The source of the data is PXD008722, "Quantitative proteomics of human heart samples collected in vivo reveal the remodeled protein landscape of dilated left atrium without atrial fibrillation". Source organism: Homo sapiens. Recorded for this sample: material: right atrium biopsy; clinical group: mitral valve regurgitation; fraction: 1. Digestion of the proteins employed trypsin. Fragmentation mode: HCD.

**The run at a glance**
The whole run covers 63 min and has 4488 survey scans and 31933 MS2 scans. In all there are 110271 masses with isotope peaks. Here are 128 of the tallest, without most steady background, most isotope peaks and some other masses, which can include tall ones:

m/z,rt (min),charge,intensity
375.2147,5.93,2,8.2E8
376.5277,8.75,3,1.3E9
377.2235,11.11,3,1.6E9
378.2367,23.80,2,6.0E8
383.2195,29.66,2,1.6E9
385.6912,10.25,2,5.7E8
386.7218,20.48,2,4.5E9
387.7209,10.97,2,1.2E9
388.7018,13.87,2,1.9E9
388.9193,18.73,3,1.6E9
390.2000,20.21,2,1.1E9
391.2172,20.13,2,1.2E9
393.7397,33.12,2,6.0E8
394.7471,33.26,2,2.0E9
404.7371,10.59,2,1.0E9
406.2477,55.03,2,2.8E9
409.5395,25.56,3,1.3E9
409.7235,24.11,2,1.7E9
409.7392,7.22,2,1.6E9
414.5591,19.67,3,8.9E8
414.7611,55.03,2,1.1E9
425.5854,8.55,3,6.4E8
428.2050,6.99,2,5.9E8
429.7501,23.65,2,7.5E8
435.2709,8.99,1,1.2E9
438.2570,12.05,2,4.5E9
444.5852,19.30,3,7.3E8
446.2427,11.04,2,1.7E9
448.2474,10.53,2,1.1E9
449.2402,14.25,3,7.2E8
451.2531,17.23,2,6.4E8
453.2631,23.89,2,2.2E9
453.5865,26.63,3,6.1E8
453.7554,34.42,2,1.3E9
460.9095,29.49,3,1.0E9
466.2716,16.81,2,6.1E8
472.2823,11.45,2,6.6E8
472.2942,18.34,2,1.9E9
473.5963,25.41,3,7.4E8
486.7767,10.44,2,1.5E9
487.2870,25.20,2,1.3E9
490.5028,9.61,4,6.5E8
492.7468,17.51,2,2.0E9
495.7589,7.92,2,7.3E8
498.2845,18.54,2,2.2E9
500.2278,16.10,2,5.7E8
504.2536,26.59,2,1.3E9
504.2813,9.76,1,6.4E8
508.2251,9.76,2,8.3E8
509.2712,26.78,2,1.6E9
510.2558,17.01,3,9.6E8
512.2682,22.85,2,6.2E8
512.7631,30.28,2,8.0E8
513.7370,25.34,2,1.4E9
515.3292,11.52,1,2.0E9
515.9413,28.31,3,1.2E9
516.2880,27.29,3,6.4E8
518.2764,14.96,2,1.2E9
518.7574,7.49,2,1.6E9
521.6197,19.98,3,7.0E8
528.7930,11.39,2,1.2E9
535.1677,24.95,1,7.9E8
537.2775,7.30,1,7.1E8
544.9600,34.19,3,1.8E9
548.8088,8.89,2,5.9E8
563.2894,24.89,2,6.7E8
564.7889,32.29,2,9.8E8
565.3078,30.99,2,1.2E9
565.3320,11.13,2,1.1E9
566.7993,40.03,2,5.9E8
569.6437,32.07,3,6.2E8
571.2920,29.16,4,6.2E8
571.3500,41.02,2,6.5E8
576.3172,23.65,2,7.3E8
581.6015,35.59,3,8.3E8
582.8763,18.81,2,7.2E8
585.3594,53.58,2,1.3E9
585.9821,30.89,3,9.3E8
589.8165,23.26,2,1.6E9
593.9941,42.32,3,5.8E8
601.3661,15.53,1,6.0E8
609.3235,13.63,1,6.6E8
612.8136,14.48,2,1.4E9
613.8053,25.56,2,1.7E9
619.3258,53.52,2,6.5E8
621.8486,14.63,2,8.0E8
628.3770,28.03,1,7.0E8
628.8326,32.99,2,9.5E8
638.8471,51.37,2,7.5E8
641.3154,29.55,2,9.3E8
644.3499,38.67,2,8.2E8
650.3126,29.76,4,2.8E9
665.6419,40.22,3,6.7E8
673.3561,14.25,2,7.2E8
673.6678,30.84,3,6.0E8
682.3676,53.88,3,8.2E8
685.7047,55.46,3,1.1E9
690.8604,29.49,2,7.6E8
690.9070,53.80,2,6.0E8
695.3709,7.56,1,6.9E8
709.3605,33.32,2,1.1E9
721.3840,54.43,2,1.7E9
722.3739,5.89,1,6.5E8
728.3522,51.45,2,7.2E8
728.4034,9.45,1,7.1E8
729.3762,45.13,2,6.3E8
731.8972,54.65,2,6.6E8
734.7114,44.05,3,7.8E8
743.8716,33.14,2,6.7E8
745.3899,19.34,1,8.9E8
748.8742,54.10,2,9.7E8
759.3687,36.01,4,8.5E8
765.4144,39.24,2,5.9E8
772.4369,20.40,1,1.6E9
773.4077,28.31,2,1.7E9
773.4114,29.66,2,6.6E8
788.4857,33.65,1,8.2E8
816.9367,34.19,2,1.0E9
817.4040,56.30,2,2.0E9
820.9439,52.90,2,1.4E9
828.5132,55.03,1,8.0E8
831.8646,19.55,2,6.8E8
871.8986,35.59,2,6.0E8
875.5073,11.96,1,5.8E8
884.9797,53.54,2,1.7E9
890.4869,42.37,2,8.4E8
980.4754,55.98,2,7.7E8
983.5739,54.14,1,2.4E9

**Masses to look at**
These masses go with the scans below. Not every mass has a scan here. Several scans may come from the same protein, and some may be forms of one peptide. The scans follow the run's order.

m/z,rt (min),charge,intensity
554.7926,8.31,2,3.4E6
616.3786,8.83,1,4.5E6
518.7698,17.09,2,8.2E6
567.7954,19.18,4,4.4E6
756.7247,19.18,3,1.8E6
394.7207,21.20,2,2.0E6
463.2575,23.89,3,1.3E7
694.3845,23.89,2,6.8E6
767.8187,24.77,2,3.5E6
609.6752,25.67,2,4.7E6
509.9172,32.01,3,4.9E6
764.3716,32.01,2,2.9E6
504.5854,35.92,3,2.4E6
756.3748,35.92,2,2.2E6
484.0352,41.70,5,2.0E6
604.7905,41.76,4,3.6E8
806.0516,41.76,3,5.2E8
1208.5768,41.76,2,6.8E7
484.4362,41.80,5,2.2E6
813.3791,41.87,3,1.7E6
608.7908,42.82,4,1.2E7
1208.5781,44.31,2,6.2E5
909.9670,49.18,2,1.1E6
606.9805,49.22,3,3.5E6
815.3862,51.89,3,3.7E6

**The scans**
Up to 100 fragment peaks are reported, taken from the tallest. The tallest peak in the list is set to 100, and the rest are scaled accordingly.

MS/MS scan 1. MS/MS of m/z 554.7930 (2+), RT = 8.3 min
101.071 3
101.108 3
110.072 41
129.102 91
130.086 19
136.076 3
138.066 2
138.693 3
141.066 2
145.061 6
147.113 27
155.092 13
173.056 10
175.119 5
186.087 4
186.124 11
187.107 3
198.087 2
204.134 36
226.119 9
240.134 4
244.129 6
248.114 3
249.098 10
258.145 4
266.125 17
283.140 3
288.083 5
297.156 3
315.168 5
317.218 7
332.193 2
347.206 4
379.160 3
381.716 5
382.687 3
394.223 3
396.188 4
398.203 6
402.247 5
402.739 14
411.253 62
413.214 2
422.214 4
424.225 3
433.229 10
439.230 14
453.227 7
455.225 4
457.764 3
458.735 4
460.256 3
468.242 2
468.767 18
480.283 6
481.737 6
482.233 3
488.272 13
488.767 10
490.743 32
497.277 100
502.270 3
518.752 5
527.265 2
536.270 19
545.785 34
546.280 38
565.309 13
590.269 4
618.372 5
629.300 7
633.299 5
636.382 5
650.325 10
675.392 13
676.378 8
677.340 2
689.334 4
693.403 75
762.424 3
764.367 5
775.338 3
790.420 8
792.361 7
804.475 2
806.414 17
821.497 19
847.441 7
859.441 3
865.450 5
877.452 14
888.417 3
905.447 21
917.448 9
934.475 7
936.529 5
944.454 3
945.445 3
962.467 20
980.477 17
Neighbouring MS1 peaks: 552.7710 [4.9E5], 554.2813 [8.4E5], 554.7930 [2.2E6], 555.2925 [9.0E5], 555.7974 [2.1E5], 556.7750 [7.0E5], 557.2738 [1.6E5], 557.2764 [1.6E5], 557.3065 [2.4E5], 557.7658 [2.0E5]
Candidates, best first: {"DGDKGRYLGK": "99%"}
Assignments: 147.11 (y1) | 204.13 (y2) | 317.22 (y3) | 480.28 (y4) | 636.38 (y5) | 693.40 (y6) | 347.21 (y6++) | 821.50 (y7) | 411.25 (y7++) | 936.53 (y8) | 468.77 (y8++) | 497.28 (y9++) | 173.06 (b2) | 288.08 (b3) | 629.30 (b6) | 792.36 (b7) | 905.45 (b8) | 453.23 (b8++) | 962.47 (b9) | 481.74 (b9++) | 129.10 (y1-H2O) | 130.09 (y1-NH3) | 186.12 (y2-H2O) | 187.11 (y2-NH3) | 676.38 (y6-NH3) | 804.48 (y7-NH3) | 402.74 (y7-NH3++) | 460.26 (y8-NH3++) | 488.27 (y9-H2O++) | 488.77 (y9-NH3++) | 775.34 (b7-NH3) | 888.42 (b8-NH3) | 944.45 (b9-H2O) | 945.45 (b9-NH3) | 145.06 (a2) | 764.37 (a7) | 877.45 (a8) | 934.48 (a9) | 545.79 (parent-H2O++) | 546.28 (parent-NH3++) | 244.13 (int(DK)) | 101.11 (K immonium) | 136.08 (Y immonium)

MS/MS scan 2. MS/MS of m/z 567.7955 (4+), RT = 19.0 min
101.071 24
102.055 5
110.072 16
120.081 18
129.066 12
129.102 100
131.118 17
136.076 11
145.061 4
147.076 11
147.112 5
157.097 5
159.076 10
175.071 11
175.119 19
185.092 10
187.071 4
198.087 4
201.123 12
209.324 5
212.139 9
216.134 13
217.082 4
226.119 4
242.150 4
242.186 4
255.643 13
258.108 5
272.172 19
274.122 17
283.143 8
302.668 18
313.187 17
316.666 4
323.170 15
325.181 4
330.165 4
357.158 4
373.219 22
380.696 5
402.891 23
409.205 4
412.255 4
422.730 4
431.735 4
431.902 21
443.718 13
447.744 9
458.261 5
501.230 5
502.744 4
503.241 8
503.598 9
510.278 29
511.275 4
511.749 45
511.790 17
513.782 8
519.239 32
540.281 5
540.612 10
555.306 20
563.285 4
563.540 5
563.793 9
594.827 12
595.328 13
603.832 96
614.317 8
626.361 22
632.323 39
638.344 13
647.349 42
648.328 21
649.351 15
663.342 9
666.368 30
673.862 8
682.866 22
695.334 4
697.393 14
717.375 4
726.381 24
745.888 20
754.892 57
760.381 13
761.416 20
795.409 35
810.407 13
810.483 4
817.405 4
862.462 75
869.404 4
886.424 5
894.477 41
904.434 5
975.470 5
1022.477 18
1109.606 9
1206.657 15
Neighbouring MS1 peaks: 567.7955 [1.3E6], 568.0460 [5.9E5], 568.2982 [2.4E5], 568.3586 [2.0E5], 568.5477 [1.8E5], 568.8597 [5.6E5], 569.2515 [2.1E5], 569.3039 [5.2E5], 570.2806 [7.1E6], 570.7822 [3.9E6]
Candidates, best first: {"SSKTDLQGSASPSKVEGVHTPR": "99%"}
Assignments: 175.12 (y1) | 272.17 (y2) | 373.22 (y3) | 510.28 (y4) | 255.64 (y4++) | 666.37 (y6) | 795.41 (y7) | 894.48 (y8) | 447.74 (y8++) | 511.79 (y9++) | 1109.61 (y10) | 555.31 (y10++) | 1206.66 (y11) | 603.83 (y11++) | 402.89 (y11+++) | 647.35 (y12++) | 431.90 (y12+++) | 682.87 (y13++) | 726.38 (y14++) | 754.89 (y15++) | 503.60 (y15+++) | 175.07 (b2) | 519.24 (b5) | 632.32 (b6) | 316.67 (b6++) | 760.38 (b7) | 380.70 (b7++) | 817.41 (b8) | 409.21 (b8++) | 904.43 (b9) | 975.47 (b10) | 594.83 (y11-H2O++) | 638.34 (y12-H2O++) | 673.86 (y13-H2O++) | 717.38 (y14-H2O++) | 745.89 (y15-H2O++) | 810.41 (y16-NH3++) | 501.23 (b5-H2O) | 614.32 (b6-H2O) | 886.42 (b9-H2O) | 443.72 (b9-H2O++) | 147.08 (a2) | 563.54 (parent-NH3++++) | 129.10 (int(GV-CO)) | 145.06 (int(GS)) | 157.10 (int(GV)) | 159.08 (int(SA)) | 185.09 (int(SP)) | 187.07 (int(EG)) | 216.13 (int(SK)) | 217.08 (int(TD)) | 242.15 (int(LQ)) | 313.19 (int(PSK)) | 330.17 (int(TDL)) | 412.26 (int(PSKV)) | 458.26 (int(KTDL)) | 101.07 (Q immonium) | 102.06 (E immonium) | 110.07 (H immonium) | 563.79 (parent-NH3++++ iso1) | 595.33 (y11-H2O++ iso1)

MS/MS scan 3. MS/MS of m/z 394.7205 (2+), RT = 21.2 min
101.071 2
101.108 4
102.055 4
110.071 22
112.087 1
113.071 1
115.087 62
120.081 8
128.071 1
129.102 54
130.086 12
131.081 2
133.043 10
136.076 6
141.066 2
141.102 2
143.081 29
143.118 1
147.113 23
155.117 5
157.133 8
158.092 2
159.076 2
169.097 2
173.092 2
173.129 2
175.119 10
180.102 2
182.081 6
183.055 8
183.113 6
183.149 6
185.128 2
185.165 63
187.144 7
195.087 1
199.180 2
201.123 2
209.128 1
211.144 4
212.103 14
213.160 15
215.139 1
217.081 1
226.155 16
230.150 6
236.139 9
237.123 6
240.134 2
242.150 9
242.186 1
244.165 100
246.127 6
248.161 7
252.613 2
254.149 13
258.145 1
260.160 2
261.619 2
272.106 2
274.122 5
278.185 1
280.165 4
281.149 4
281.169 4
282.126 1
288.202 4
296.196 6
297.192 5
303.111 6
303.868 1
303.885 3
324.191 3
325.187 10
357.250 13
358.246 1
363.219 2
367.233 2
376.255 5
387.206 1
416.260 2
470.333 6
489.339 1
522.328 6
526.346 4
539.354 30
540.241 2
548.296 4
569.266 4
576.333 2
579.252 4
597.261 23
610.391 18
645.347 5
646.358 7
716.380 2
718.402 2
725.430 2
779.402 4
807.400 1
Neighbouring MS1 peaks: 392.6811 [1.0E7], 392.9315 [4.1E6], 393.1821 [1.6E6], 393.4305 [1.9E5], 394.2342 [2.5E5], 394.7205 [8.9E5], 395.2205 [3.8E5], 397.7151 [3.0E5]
Candidates, best first: no reliable match

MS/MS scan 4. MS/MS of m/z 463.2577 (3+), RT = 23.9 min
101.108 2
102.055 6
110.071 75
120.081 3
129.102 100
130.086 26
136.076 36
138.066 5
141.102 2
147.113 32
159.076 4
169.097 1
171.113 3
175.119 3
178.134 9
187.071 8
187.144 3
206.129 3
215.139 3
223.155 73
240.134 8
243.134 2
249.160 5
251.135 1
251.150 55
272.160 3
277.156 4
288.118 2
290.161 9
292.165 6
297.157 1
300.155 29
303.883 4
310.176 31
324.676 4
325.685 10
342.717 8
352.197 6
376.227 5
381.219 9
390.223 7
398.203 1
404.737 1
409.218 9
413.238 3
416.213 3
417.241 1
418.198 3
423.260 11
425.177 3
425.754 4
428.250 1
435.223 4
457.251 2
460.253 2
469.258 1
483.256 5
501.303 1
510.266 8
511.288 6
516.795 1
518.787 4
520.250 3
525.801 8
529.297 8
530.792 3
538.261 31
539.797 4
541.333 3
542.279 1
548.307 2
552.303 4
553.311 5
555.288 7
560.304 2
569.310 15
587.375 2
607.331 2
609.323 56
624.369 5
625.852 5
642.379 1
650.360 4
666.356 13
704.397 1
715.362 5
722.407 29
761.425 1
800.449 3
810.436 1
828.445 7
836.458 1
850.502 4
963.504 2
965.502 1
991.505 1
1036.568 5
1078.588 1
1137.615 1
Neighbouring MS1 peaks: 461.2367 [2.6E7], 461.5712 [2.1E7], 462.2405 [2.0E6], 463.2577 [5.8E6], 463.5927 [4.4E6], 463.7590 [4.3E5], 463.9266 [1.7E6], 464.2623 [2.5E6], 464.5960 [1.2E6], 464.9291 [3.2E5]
Candidates, best first: {"HITGEKLGELYK": "99%"}
Assignments: 147.11 (y1) | 310.18 (y2) | 423.26 (y3) | 552.30 (y4) | 609.32 (y5) | 722.41 (y6) | 850.50 (y7) | 425.75 (y7++) | 1036.57 (y9) | 518.79 (y9++) | 1137.62 (y10) | 569.31 (y10++) | 625.85 (y11++) | 251.15 (b2) | 352.20 (b3) | 409.22 (b4) | 538.26 (b5) | 666.36 (b6) | 390.22 (b7++) | 836.46 (b8) | 965.50 (b9) | 483.26 (b9++) | 1078.59 (b10) | 539.80 (b10++) | 129.10 (y1-H2O) | 130.09 (y1-NH3) | 292.17 (y2-H2O) | 704.40 (y6-H2O) | 417.24 (y7-NH3++) | 560.30 (y10-H2O++) | 520.25 (b5-H2O) | 324.68 (b6-H2O++) | 761.43 (b7-H2O) | 381.22 (b7-H2O++) | 530.79 (b10-H2O++) | 223.16 (a2) | 510.27 (a5) | 457.25 (parent-H2O+++) | 159.08 (int(TG)) | 171.11 (int(LG)) | 187.07 (int(GE)) | 187.14 (int(IT-CO)) | 215.14 (int(IT)) | 243.13 (int(EL)) | 249.16 (int(LY-CO)) | 272.16 (int(ITG)) | 277.16 (int(LY)) | 288.12 (int(TGE)) | 300.16 (int(LGE)) | 413.24 (int(LGEL)) | 416.21 (int(TGEK)) | 428.25 (int(GEKL)) | 101.11 (K immonium) | 102.06 (E immonium) | 110.07 (H immonium) | 136.08 (Y immonium)

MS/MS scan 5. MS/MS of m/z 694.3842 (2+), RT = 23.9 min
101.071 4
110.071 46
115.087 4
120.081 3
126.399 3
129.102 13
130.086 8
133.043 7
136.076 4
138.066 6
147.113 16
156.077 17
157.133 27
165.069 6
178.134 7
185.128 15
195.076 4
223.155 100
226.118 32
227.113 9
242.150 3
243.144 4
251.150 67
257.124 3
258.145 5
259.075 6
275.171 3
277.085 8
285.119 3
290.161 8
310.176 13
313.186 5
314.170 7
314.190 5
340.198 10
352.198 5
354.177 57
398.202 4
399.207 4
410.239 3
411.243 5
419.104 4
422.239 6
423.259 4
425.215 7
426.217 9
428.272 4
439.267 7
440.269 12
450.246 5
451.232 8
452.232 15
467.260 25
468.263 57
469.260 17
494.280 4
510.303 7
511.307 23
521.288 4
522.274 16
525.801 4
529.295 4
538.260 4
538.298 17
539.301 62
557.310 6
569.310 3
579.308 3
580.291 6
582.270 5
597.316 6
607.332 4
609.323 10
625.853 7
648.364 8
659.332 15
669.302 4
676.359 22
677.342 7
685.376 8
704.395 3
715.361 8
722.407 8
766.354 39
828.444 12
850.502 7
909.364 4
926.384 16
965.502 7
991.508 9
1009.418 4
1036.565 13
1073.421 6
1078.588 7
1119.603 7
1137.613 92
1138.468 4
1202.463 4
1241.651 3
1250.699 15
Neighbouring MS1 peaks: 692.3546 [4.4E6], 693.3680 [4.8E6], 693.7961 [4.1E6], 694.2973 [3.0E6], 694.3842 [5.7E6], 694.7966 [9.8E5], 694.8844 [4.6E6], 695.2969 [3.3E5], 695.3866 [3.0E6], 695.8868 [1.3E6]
The same neutral mass as scan 4, in a different charge state and at about the same time. Shared peaks include that scan's y3, y5, y6, y7, y9, y10, y10++ and y11++.
Candidates, best first: {"HITGEKLGELYK": "99%"}
Assignments: 147.11 (y1) | 310.18 (y2) | 423.26 (y3) | 609.32 (y5) | 722.41 (y6) | 850.50 (y7) | 1036.57 (y9) | 1137.61 (y10) | 569.31 (y10++) | 1250.70 (y11) | 625.85 (y11++) | 251.15 (b2) | 352.20 (b3) | 538.26 (b5) | 965.50 (b9) | 1078.59 (b10) | 1241.65 (b11) | 129.10 (y1-H2O) | 130.09 (y1-NH3) | 704.40 (y6-H2O) | 1119.60 (y10-H2O) | 223.16 (a2) | 685.38 (parent-H2O++) | 110.07 (H immonium) | 136.08 (Y immonium)
Apparently also in the isolation window: ALEM[Oxidation]C[Carbamidomethyl]PSC[Carbamidomethyl]FQK/2 at m/z 693.80, with 185.13 (b2) | 275.17 (y2) | 314.17 (b3) | 422.24 (y3) | 582.27 (y4) | 669.30 (y5) | 766.35 (y6) | 926.38 (y7) | 1073.42 (y8) | 1202.46 (y9)

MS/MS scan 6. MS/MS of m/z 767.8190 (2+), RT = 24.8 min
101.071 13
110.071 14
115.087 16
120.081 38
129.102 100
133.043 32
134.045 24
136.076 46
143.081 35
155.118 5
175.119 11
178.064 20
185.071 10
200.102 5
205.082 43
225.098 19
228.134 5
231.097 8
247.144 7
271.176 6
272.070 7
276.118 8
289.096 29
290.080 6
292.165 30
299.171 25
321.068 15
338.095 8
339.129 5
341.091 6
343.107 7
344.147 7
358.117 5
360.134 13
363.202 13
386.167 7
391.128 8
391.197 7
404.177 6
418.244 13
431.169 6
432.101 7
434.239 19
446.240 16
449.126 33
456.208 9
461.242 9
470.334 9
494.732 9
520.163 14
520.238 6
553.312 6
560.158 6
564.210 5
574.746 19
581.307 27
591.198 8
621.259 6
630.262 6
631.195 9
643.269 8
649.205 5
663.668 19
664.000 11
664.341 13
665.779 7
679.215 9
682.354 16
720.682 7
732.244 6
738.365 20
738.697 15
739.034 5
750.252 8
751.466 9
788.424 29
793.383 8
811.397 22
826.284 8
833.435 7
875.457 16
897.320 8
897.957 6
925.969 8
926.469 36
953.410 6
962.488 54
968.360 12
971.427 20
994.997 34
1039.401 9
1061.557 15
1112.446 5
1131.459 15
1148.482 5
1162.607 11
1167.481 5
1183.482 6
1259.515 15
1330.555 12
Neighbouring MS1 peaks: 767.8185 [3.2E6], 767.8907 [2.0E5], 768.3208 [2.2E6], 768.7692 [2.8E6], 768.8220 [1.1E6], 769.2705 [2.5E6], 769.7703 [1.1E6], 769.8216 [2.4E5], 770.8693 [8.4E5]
Candidates, best first: {"YKAAFTEC[Carbamidomethyl]C[Carbamidomethyl]QAAD": "99%"}
Assignments: 134.05 (y1) | 205.08 (y2) | 276.12 (y3) | 404.18 (y4) | 564.21 (y5) | 292.17 (b2) | 363.20 (b3) | 434.24 (b4) | 581.31 (b5) | 682.35 (b6) | 811.40 (b7) | 971.43 (b8) | 1131.46 (b9) | 1259.52 (b10) | 630.26 (b10++) | 1330.56 (b11) | 665.78 (b11++) | 386.17 (y4-H2O) | 664.34 (b6-H2O) | 793.38 (b7-H2O) | 953.41 (b8-H2O) | 621.26 (b10-H2O++) | 553.31 (a5) | 271.18 (int(KAA)) | 360.13 (int(C[Carbamidomethyl]QA)) | 391.13 (int(TEC[Carbamidomethyl])) | 391.20 (int(AAFT)) | 418.24 (int(KAAF)) | 431.17 (int(C[Carbamidomethyl]QAA)) | 449.13 (int(C[Carbamidomethyl]C[Carbamidomethyl]Q)) | 520.16 (int(C[Carbamidomethyl]C[Carbamidomethyl]QA)) | 101.07 (Q immonium) | 120.08 (F immonium) | 133.04 (C(cam) immonium) | 136.08 (Y immonium)

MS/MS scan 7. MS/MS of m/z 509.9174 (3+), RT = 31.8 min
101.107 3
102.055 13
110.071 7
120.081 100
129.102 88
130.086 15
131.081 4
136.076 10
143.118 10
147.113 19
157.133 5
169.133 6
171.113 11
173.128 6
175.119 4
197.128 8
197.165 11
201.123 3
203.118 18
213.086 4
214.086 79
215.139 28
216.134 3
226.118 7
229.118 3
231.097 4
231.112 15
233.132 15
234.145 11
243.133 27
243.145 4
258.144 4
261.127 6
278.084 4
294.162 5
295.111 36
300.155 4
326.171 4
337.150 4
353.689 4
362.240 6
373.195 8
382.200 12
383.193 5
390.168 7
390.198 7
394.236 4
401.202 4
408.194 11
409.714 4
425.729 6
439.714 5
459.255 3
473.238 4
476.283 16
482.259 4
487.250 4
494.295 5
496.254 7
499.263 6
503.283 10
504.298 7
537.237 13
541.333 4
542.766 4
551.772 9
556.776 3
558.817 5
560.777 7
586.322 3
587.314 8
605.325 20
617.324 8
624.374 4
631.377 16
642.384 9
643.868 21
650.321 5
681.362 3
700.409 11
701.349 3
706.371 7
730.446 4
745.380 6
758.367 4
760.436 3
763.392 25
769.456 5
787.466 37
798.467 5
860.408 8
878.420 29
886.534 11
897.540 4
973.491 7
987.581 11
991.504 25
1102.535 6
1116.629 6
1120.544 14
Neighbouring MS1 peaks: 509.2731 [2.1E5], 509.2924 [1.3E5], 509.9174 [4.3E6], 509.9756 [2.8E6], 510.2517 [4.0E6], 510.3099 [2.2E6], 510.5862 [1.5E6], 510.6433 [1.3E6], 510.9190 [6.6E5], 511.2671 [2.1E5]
Candidates, best first: {"FM[Oxidation]IELDGTENKSK": "99%"}
Assignments: 147.11 (y1) | 234.15 (y2) | 362.24 (y3) | 476.28 (y4) | 605.33 (y5) | 706.37 (y6) | 353.69 (y6++) | 763.39 (y7) | 382.20 (y7++) | 878.42 (y8) | 439.71 (y8++) | 991.50 (y9) | 496.25 (y9++) | 1120.54 (y10) | 560.78 (y10++) | 617.32 (y11++) | 295.11 (b2) | 408.19 (b3) | 537.24 (b4) | 650.32 (b5) | 129.10 (y1-H2O) | 130.09 (y1-NH3) | 216.13 (y2-H2O) | 459.26 (y4-NH3) | 587.31 (y5-H2O) | 294.16 (y5-H2O++) | 745.38 (y7-H2O) | 373.20 (y7-H2O++) | 860.41 (y8-H2O) | 973.49 (y9-H2O) | 487.25 (y9-H2O++) | 1102.54 (y10-H2O) | 551.77 (y10-H2O++) | 231.11 (b2-CH4SO) | 473.24 (b4-CH4SO) | 586.32 (b5-CH4SO) | 701.35 (b6-CH4SO) | 758.37 (b7-CH4SO) | 201.12 (int(LD-CO)) | 213.09 (int(TE-H2O)) | 215.14 (int(IE-CO)) | 229.12 (int(LD)) | 231.10 (int(TE)) | 233.13 (int(M[Oxidation]I-CO)) | 243.13 (int(IE)) | 243.15 (int(NK)) | 261.13 (int(M[Oxidation]I)) | 390.17 (int(M[Oxidation]IE)) | 101.11 (K immonium) | 102.06 (E immonium) | 120.08 (F immonium)
Apparently also in the isolation window: KIGLETVGVKINEK/3 at m/z 509.98, with 390.20 (y3) | 503.28 (y4) | 541.33 (b5) | 631.38 (y5) | 642.38 (b6) | 730.45 (y6) | 787.47 (y7) | 798.47 (b8) | 886.53 (y8) | 897.54 (b9) | 987.58 (y9) | 1116.63 (y10)

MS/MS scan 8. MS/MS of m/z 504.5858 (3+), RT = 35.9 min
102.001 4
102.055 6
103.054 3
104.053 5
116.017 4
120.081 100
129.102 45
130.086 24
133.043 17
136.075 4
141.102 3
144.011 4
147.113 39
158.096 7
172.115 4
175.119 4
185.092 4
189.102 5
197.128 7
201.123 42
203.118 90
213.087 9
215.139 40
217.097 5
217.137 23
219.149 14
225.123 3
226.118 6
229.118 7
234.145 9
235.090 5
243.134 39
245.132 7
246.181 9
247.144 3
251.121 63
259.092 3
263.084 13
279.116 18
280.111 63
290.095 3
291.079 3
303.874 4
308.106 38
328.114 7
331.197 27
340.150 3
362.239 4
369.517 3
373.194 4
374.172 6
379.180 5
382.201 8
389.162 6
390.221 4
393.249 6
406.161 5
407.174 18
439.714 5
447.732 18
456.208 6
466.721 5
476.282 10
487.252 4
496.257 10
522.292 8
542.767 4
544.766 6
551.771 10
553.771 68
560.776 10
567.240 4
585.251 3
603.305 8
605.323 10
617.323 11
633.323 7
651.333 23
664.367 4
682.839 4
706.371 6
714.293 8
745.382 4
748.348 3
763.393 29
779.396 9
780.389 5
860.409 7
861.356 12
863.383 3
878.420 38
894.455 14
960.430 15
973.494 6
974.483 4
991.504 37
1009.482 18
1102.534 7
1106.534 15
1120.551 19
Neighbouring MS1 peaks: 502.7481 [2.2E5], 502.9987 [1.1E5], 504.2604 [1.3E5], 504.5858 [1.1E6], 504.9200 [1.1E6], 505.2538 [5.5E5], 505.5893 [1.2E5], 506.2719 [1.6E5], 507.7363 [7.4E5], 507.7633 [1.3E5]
Against scan 7, the neutral mass is about 15.99 Da lighter. Shared peaks include that scan's y7++, y8, y8++, y9, y9++, y10, y10++ and y11++. Moved by the same mass: scan 7's b2 to 279.12.
Candidates, best first: {"FMIELDGTENKSK": "99%"}
Assignments: 147.11 (y1) | 234.15 (y2) | 362.24 (y3) | 476.28 (y4) | 605.32 (y5) | 706.37 (y6) | 763.39 (y7) | 382.20 (y7++) | 878.42 (y8) | 439.71 (y8++) | 991.50 (y9) | 496.26 (y9++) | 1120.55 (y10) | 560.78 (y10++) | 617.32 (y11++) | 682.84 (y12++) | 279.12 (b2) | 129.10 (y1-H2O) | 130.09 (y1-NH3) | 745.38 (y7-H2O) | 373.19 (y7-H2O++) | 860.41 (y8-H2O) | 973.49 (y9-H2O) | 974.48 (y9-NH3) | 487.25 (y9-H2O++) | 1102.53 (y10-H2O) | 551.77 (y10-H2O++) | 251.12 (a2) | 374.17 (int(MIE)) | 102.06 (E immonium) | 104.05 (M immonium) | 120.08 (F immonium)

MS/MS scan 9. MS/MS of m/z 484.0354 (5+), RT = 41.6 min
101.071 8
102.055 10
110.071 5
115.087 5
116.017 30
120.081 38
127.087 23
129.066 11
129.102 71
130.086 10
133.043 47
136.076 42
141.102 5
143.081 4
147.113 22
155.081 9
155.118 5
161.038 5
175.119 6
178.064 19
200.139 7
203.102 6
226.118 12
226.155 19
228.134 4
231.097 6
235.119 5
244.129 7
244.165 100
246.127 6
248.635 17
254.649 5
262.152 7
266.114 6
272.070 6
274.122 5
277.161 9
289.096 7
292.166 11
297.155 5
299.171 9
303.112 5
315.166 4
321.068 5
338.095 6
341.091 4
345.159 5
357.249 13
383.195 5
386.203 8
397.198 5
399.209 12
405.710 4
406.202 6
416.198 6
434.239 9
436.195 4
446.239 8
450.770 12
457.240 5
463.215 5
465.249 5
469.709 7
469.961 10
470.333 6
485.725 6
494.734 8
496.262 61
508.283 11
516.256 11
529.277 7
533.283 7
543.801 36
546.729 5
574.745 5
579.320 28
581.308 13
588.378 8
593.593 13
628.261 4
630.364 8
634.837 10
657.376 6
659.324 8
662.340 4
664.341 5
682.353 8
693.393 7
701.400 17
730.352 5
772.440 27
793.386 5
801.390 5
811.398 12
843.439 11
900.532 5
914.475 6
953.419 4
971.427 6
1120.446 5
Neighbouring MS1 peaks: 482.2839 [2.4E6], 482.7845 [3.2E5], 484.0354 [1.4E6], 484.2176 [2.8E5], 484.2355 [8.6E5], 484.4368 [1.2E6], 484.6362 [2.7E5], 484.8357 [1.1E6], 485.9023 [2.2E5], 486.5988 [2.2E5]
Relative to scan 6, this peptide measures about 881.52 Da heavier. Recurring here: that scan's b2, b4, b5, b6, b7 and b8.
Candidates, best first: {"YKAAFTEC[Carbamidomethyl]C[Carbamidomethyl]QAADKAAC[Carbamidomethyl]LLPK": "99%"}
Assignments: 147.11 (y1) | 244.17 (y2) | 357.25 (y3) | 470.33 (y4) | 630.36 (y5) | 701.40 (y6) | 772.44 (y7) | 900.53 (y8) | 450.77 (y8++) | 508.28 (y9++) | 543.80 (y10++) | 579.32 (y11++) | 292.17 (b2) | 434.24 (b4) | 581.31 (b5) | 682.35 (b6) | 811.40 (b7) | 406.20 (b7++) | 971.43 (b8) | 129.10 (y1-H2O) | 130.09 (y1-NH3) | 226.16 (y2-H2O) | 634.84 (y12-NH3++) | 664.34 (b6-H2O) | 793.39 (b7-H2O) | 397.20 (b7-H2O++) | 953.42 (b8-H2O) | 303.11 (int(AAC[Carbamidomethyl])) | 315.17 (int(ADK)) | 345.16 (int(AC[Carbamidomethyl]L)) | 386.20 (int(AADK)) | 416.20 (int(AAC[Carbamidomethyl]L)) | 101.07 (Q immonium) | 102.06 (E immonium) | 120.08 (F immonium) | 133.04 (C(cam) immonium) | 136.08 (Y immonium)

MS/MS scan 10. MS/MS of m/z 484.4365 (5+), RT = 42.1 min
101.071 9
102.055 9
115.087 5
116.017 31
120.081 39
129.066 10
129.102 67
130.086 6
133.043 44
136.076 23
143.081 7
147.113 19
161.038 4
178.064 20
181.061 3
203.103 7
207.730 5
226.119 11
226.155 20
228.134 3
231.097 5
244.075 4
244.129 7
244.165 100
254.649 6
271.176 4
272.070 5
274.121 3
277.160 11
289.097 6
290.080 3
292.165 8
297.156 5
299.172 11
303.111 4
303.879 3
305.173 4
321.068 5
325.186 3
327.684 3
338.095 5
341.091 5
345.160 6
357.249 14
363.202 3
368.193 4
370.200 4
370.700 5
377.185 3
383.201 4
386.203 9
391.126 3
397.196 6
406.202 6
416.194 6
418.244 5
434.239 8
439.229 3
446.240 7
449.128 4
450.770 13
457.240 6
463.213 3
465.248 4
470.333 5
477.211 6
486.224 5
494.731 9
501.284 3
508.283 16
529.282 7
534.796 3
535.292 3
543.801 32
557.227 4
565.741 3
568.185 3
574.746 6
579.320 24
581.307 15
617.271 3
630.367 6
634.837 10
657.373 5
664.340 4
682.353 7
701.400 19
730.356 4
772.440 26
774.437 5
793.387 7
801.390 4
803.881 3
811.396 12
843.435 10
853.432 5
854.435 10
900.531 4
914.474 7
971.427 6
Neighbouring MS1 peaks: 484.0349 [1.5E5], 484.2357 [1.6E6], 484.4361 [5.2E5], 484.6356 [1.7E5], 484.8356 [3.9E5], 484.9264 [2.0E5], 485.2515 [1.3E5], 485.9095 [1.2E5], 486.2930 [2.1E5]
Candidates, best first: {"YKAAFTEC[Carbamidomethyl]C[Carbamidomethyl]QAADKAAC[Carbamidomethyl]LLPK as its M+2 isotope": "99%"}
Assignments: 147.11 (y1) | 244.17 (y2) | 357.25 (y3) | 470.33 (y4) | 630.37 (y5) | 701.40 (y6) | 772.44 (y7) | 900.53 (y8) | 450.77 (y8++) | 508.28 (y9++) | 543.80 (y10++) | 579.32 (y11++) | 292.17 (b2) | 363.20 (b3) | 434.24 (b4) | 581.31 (b5) | 682.35 (b6) | 811.40 (b7) | 406.20 (b7++) | 971.43 (b8) | 129.10 (y1-H2O) | 130.09 (y1-NH3) | 226.16 (y2-H2O) | 534.80 (y10-H2O++) | 535.29 (y10-NH3++) | 634.84 (y12-NH3++) | 664.34 (b6-H2O) | 793.39 (b7-H2O) | 397.20 (b7-H2O++) | 477.21 (b8-H2O++) | 557.23 (b9-H2O++) | 115.09 (int(AA-CO)) | 143.08 (int(AA)) | 203.10 (int(TE-CO)) | 231.10 (int(TE)) | 244.13 (int(DK)) | 271.18 (int(KAA)) | 272.07 (int(EC[Carbamidomethyl]-H2O)) | 274.12 (int(C[Carbamidomethyl]L)) | 289.10 (int(C[Carbamidomethyl]Q)) | 290.08 (int(EC[Carbamidomethyl])) | 303.11 (int(AAC[Carbamidomethyl])) | 321.07 (int(C[Carbamidomethyl]C[Carbamidomethyl])) | 345.16 (int(AC[Carbamidomethyl]L)) | 386.20 (int(AADK)) | 391.13 (int(TEC[Carbamidomethyl])) | 416.19 (int(AAC[Carbamidomethyl]L)) | 418.24 (int(KAAF)) | 449.13 (int(C[Carbamidomethyl]C[Carbamidomethyl]Q)) | 101.07 (Q immonium) | 102.06 (E immonium) | 120.08 (F immonium) | 133.04 (C(cam) immonium) | 136.08 (Y immonium)

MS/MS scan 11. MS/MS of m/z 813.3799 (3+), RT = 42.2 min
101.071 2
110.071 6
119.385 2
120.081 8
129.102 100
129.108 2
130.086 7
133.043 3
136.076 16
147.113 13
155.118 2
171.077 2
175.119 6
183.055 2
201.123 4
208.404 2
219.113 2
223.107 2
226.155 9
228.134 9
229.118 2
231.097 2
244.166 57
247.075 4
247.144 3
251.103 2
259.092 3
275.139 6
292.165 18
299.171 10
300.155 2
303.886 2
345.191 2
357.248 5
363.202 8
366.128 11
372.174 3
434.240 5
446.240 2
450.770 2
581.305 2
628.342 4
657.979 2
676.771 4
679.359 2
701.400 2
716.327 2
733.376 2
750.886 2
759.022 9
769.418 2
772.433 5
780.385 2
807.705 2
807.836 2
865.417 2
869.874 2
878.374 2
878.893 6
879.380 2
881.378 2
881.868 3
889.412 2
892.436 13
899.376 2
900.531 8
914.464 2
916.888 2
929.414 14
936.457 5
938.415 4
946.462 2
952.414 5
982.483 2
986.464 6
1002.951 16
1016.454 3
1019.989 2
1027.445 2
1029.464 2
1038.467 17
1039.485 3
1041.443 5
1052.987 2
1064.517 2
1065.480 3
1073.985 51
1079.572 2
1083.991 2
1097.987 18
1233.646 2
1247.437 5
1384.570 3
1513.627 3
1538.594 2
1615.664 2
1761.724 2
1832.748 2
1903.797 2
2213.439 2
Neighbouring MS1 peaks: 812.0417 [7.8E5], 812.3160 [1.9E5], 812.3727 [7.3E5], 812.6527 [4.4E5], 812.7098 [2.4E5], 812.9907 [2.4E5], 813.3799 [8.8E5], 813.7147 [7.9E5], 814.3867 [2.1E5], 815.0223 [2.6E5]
Against scan 9, this peptide measures about 21.98 Da heavier. Shared peaks include that scan's b5, y1, y2, y3, y6, y7, y8 and y8++.
Candidates, best first: {"YKAAFTEC[Carbamidomethyl]C[Carbamidomethyl]QAADKAAC[Carbamidomethyl]LLPK with a sodium ion in place of a proton (+21.982 Da) (unlocalised)": "90%"}
Assignments: 147.11 (y1) | 244.17 (y2) | 357.25 (y3) | 701.40 (y6) | 772.43 (y7) | 900.53 (y8) | 450.77 (y8++) | 878.89 (y15++) | 929.41 (y16++) | 1002.95 (y17++) | 1038.47 (y18++) | 1073.99 (y19++) | 716.33 (y19+++) | 759.02 (y20+++) | 292.17 (b2) | 363.20 (b3) | 434.24 (b4) | 581.31 (b5) | 676.77 (b11++) | 1538.59 (b13) | 1041.44 (b18++) | 1097.99 (b19++) | 129.10 (y1-H2O) | 130.09 (y1-NH3) | 226.16 (y2-H2O) | 1029.46 (y18-H2O++) | 1065.48 (y19-NH3++) | 275.14 (b2-NH3) | 345.19 (b3-H2O) | 807.71 (parent-NH3+++) | 219.11 (int(AF)) | 101.07 (Q immonium) | 120.08 (F immonium) | 133.04 (C(cam) immonium) | 136.08 (Y immonium)

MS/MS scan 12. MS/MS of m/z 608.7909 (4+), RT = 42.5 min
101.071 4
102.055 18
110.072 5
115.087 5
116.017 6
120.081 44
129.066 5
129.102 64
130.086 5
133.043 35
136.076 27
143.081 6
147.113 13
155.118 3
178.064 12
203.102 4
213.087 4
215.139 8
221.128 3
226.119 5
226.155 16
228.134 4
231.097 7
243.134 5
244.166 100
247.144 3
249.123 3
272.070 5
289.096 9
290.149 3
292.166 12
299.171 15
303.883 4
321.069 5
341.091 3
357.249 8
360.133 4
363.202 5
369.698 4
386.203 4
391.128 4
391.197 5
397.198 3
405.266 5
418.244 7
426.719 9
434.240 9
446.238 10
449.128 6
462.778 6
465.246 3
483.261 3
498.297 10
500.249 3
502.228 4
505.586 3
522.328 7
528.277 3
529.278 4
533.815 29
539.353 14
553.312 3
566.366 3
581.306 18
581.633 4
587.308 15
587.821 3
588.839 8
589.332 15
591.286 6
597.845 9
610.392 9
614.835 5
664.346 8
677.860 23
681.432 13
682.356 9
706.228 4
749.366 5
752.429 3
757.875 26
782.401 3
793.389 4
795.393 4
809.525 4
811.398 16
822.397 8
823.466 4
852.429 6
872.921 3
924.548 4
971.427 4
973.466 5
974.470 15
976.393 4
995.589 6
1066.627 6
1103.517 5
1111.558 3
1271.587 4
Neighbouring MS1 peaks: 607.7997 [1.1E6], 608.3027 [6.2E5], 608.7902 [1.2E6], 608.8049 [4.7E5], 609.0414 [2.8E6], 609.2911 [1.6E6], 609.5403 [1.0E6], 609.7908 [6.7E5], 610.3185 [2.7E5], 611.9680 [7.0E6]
Candidates, best first: no reliable match

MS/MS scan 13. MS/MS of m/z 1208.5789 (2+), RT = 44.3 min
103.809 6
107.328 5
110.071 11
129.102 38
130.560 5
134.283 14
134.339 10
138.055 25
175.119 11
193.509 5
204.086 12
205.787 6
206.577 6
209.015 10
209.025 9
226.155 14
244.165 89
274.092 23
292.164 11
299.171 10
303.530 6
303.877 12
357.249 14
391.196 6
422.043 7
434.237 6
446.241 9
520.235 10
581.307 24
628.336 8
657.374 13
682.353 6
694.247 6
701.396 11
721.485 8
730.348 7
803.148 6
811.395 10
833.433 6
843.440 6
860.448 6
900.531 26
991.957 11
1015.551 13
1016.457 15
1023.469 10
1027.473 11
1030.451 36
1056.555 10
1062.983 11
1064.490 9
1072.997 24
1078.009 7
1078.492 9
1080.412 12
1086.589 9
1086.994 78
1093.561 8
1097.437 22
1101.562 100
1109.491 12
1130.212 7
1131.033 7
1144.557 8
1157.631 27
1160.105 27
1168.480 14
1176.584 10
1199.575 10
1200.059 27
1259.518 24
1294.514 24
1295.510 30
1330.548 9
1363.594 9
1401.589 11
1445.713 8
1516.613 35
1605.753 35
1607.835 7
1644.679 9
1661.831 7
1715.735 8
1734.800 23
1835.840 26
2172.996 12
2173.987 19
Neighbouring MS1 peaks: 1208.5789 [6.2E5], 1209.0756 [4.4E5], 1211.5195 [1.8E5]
The same neutral mass as scan 9, at another charge, but 3 min later. The peaks in common include scan 9's b4, b5, b6, b7, y2, y3, y6 and y8.
Candidates, best first: {"YKAAFTEC[Carbamidomethyl]C[Carbamidomethyl]QAADKAAC[Carbamidomethyl]LLPK": "98%"}
Assignments: 244.17 (y2) | 357.25 (y3) | 701.40 (y6) | 900.53 (y8) | 1015.55 (y9) | 1086.59 (y10) | 1157.63 (y11) | 1445.71 (y13) | 1605.75 (y14) | 1734.80 (y15) | 1835.84 (y16) | 991.96 (y17++) | 1027.47 (y18++) | 1062.98 (y19++) | 292.16 (b2) | 434.24 (b4) | 581.31 (b5) | 682.35 (b6) | 811.40 (b7) | 1259.52 (b10) | 1330.55 (b11) | 1401.59 (b12) | 1516.61 (b13) | 1715.74 (b15) | 1030.45 (b18++) | 2173.00 (b19) | 1086.99 (b19++) | 129.10 (y1-H2O) | 226.16 (y2-H2O) | 1078.49 (b19-NH3++) | 1199.58 (parent-H2O++) | 1200.06 (parent-NH3++) | 391.20 (int(AAFT)) | 2173.99 (b19 iso1)

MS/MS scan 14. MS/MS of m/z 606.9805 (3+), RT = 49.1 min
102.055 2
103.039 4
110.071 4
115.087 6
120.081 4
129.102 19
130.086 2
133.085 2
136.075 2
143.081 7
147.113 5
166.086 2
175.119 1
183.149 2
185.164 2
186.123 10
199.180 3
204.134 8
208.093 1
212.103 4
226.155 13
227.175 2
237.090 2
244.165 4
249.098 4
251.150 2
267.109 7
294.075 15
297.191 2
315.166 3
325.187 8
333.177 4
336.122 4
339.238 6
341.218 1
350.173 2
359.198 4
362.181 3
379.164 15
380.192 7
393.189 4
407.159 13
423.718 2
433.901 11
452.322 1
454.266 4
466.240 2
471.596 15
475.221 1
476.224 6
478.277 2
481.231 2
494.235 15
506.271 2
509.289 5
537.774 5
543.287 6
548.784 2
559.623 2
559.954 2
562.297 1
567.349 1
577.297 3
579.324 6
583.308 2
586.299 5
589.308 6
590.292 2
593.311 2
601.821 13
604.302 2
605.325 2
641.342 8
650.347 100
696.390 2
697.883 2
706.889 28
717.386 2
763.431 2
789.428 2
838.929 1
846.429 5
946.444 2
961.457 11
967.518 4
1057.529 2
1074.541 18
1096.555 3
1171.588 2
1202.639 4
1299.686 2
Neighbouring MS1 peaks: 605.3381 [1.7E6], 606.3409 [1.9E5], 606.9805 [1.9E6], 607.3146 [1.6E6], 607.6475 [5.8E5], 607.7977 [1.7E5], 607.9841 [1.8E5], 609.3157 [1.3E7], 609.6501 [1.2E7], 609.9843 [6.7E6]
Candidates, best first: {"AAC[Trioxidation]LLPKLDELRDEGK": "90%"}
Assignments: 147.11 (y1) | 204.13 (y2) | 333.18 (y3) | 604.30 (y5) | 717.39 (y6) | 359.20 (y6++) | 846.43 (y7) | 423.72 (y7++) | 961.46 (y8) | 481.23 (y8++) | 1074.54 (y9) | 537.77 (y9++) | 1202.64 (y10) | 601.82 (y10++) | 1299.69 (y11) | 650.35 (y11++) | 706.89 (y12++) | 763.43 (y13++) | 509.29 (y13+++) | 838.93 (y14++) | 559.62 (y14+++) | 143.08 (b2) | 294.08 (b3) | 407.16 (b4) | 129.10 (y1-H2O) | 130.09 (y1-NH3) | 186.12 (y2-H2O) | 315.17 (y3-H2O) | 586.30 (y5-H2O) | 593.31 (y10-NH3++) | 641.34 (y11-H2O++) | 697.88 (y12-H2O++) | 115.09 (a2) | 379.16 (a4) | 199.18 (int(LL-CO)) | 226.16 (int(PK)) | 227.18 (int(LL)) | 336.12 (int(AC[Trioxidation]L)) | 339.24 (int(LPK)) | 452.32 (int(LLPK)) | 454.27 (int(PKLD)) | 475.22 (int(C[Trioxidation]LLP)) | 583.31 (int(PKLDE)) | 696.39 (int(PKLDEL)) | 102.06 (E immonium) | 559.95 (y14+++ iso1)

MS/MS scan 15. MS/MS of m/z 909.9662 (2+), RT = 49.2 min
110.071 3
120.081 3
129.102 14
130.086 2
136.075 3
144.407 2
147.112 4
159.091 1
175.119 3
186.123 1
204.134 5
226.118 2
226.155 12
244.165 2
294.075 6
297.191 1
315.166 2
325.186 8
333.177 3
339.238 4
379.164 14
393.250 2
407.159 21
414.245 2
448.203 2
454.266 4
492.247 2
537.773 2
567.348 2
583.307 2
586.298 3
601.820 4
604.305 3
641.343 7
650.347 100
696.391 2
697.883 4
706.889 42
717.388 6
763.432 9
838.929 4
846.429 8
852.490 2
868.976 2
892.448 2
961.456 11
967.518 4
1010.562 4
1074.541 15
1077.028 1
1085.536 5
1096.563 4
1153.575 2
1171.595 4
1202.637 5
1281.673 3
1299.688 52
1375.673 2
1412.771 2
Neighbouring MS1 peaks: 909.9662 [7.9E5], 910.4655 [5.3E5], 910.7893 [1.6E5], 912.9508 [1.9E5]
The same neutral mass as scan 14, at another charge and at about the same time. The peaks in common include that scan's y9++, y10, y10++, y11, y11++, y12++, y13++ and y14++.
Candidates, best first: {"AAC[Trioxidation]LLPKLDELRDEGK": "90%"}
Assignments: 147.11 (y1) | 204.13 (y2) | 333.18 (y3) | 448.20 (y4) | 604.31 (y5) | 717.39 (y6) | 846.43 (y7) | 961.46 (y8) | 1074.54 (y9) | 537.77 (y9++) | 1202.64 (y10) | 601.82 (y10++) | 1299.69 (y11) | 650.35 (y11++) | 1412.77 (y12) | 706.89 (y12++) | 763.43 (y13++) | 838.93 (y14++) | 294.08 (b3) | 407.16 (b4) | 129.10 (y1-H2O) | 130.09 (y1-NH3) | 186.12 (y2-H2O) | 315.17 (y3-H2O) | 586.30 (y5-H2O) | 1281.67 (y11-H2O) | 641.34 (y11-H2O++) | 697.88 (y12-H2O++) | 379.16 (a4) | 226.16 (int(PK)) | 339.24 (int(LPK)) | 454.27 (int(PKLD)) | 583.31 (int(PKLDE)) | 696.39 (int(PKLDEL))

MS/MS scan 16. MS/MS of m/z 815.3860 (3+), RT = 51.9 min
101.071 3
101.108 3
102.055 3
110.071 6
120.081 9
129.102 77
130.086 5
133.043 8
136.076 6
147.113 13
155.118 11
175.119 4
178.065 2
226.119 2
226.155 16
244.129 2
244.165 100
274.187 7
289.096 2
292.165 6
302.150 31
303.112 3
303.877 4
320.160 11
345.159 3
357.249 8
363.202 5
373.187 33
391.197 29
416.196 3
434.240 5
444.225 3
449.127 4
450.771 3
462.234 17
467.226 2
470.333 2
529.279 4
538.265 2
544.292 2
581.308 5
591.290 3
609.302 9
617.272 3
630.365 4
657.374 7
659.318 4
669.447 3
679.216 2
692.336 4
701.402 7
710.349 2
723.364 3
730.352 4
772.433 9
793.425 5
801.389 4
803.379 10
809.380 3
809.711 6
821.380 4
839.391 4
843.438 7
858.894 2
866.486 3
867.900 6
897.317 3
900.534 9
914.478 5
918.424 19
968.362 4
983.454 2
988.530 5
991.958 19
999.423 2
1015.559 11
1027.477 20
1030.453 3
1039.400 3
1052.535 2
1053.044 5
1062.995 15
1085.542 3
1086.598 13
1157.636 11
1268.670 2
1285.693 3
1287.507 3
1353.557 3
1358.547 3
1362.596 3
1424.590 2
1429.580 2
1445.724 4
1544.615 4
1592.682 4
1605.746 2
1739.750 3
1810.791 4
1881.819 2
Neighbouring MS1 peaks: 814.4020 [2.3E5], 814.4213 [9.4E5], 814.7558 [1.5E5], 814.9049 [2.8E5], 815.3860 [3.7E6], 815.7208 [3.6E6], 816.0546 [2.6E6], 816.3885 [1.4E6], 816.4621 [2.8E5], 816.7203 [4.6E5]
Against scan 13, this peptide measures about 27.99 Da heavier. Shared peaks include scan 13's y9, y10, y11, y13, y14, y17++, y18++ and y19++. Shifted by that mass: that scan's b2 to 320.16, b4 to 462.23, b5 to 609.30, b6 to 710.35, b7 to 839.39.
Candidates, best first: {"[Formyl]-YKAAFTEC[Carbamidomethyl]C[Carbamidomethyl]QAADKAAC[Carbamidomethyl]LLPK": "85%"}
Assignments: 147.11 (y1) | 244.17 (y2) | 357.25 (y3) | 470.33 (y4) | 630.37 (y5) | 701.40 (y6) | 772.43 (y7) | 900.53 (y8) | 450.77 (y8++) | 1015.56 (y9) | 1086.60 (y10) | 1157.64 (y11) | 1285.69 (y12) | 1445.72 (y13) | 723.36 (y13++) | 1605.75 (y14) | 803.38 (y14++) | 867.90 (y15++) | 918.42 (y16++) | 991.96 (y17++) | 1027.48 (y18++) | 1063.00 (y19++) | 320.16 (b2) | 391.20 (b3) | 462.23 (b4) | 609.30 (b5) | 710.35 (b6) | 839.39 (b7) | 999.42 (b8) | 1287.51 (b10) | 1358.55 (b11) | 1429.58 (b12) | 1544.62 (b13) | 129.10 (y1-H2O) | 130.09 (y1-NH3) | 226.16 (y2-H2O) | 1268.67 (y12-NH3) | 858.89 (y15-H2O++) | 983.45 (y17-NH3++) | 302.15 (b2-H2O) | 373.19 (b3-H2O) | 444.23 (b4-H2O) | 591.29 (b5-H2O) | 692.34 (b6-H2O) | 821.38 (b7-H2O) | 292.17 (a2) | 363.20 (a3) | 434.24 (a4) | 581.31 (a5) | 809.38 (parent-H2O+++) | 809.71 (parent-NH3+++) | 244.13 (int(DK)) | 289.10 (int(C[Carbamidomethyl]Q)) | 303.11 (int(AAC[Carbamidomethyl])) | 345.16 (int(AC[Carbamidomethyl]L)) | 416.20 (int(AAC[Carbamidomethyl]L)) | 449.13 (int(C[Carbamidomethyl]C[Carbamidomethyl]Q)) | 101.07 (Q immonium) | 101.11 (K immonium) | 102.06 (E immonium) | 120.08 (F immonium) | 133.04 (C(cam) immonium) | 136.08 (Y immonium)

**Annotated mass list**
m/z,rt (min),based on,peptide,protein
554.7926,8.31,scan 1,DGDKGRYLGK,ENO3
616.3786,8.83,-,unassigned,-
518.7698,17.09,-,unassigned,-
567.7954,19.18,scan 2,SSKTDLQGSASPSKVEGVHTPR,PACS1
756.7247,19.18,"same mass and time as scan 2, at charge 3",SSKTDLQGSASPSKVEGVHTPR,PACS1
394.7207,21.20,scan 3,unassigned,-
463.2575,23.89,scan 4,HITGEKLGELYK,ENO3
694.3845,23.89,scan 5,HITGEKLGELYK,ENO3
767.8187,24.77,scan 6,YKAAFTEC[Carbamidomethyl]C[Carbamidomethyl]QAAD,ALB
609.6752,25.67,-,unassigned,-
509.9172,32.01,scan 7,FM[Oxidation]IELDGTENKSK,ENO3
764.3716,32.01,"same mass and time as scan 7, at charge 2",FM[Oxidation]IELDGTENKSK,ENO3
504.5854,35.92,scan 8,FMIELDGTENKSK,ENO3
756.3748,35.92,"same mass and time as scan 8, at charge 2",FMIELDGTENKSK,ENO3
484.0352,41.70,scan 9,YKAAFTEC[Carbamidomethyl]C[Carbamidomethyl]QAADKAAC[Carbamidomethyl]LLPK,ALB
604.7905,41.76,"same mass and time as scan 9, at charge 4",YKAAFTEC[Carbamidomethyl]C[Carbamidomethyl]QAADKAAC[Carbamidomethyl]LLPK,ALB
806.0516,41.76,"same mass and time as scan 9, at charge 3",YKAAFTEC[Carbamidomethyl]C[Carbamidomethyl]QAADKAAC[Carbamidomethyl]LLPK,ALB
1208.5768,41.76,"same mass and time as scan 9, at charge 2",YKAAFTEC[Carbamidomethyl]C[Carbamidomethyl]QAADKAAC[Carbamidomethyl]LLPK,ALB
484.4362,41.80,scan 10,YKAAFTEC[Carbamidomethyl]C[Carbamidomethyl]QAADKAAC[Carbamidomethyl]LLPK as its M+2 isotope,ALB
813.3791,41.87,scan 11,"YKAAFTEC[Carbamidomethyl]C[Carbamidomethyl]QAADKAAC[Carbamidomethyl]LLPK and a sodium ion in place of a proton (+21.982 Da), position not fixed by the fragments",ALB
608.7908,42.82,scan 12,unassigned,-
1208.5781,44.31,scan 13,YKAAFTEC[Carbamidomethyl]C[Carbamidomethyl]QAADKAAC[Carbamidomethyl]LLPK,ALB
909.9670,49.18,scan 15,AAC[Trioxidation]LLPKLDELRDEGK,ALB
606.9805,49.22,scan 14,AAC[Trioxidation]LLPKLDELRDEGK,ALB
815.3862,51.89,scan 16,[Formyl]-YKAAFTEC[Carbamidomethyl]C[Carbamidomethyl]QAADKAAC[Carbamidomethyl]LLPK,ALB

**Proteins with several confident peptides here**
- Scans 1, 4, 5, 7 and 8: 3 peptides of Beta-enolase (ENO3, P13929). These scans cover residues 51-60, 93-105 and 270-281 of its 434 residues.
- Scans 6, 9, 10, 11, 13, 14, 15 and 16: 3 peptides of Albumin (ALB, P02768). These scans cover residues 185-214 of its 609 residues.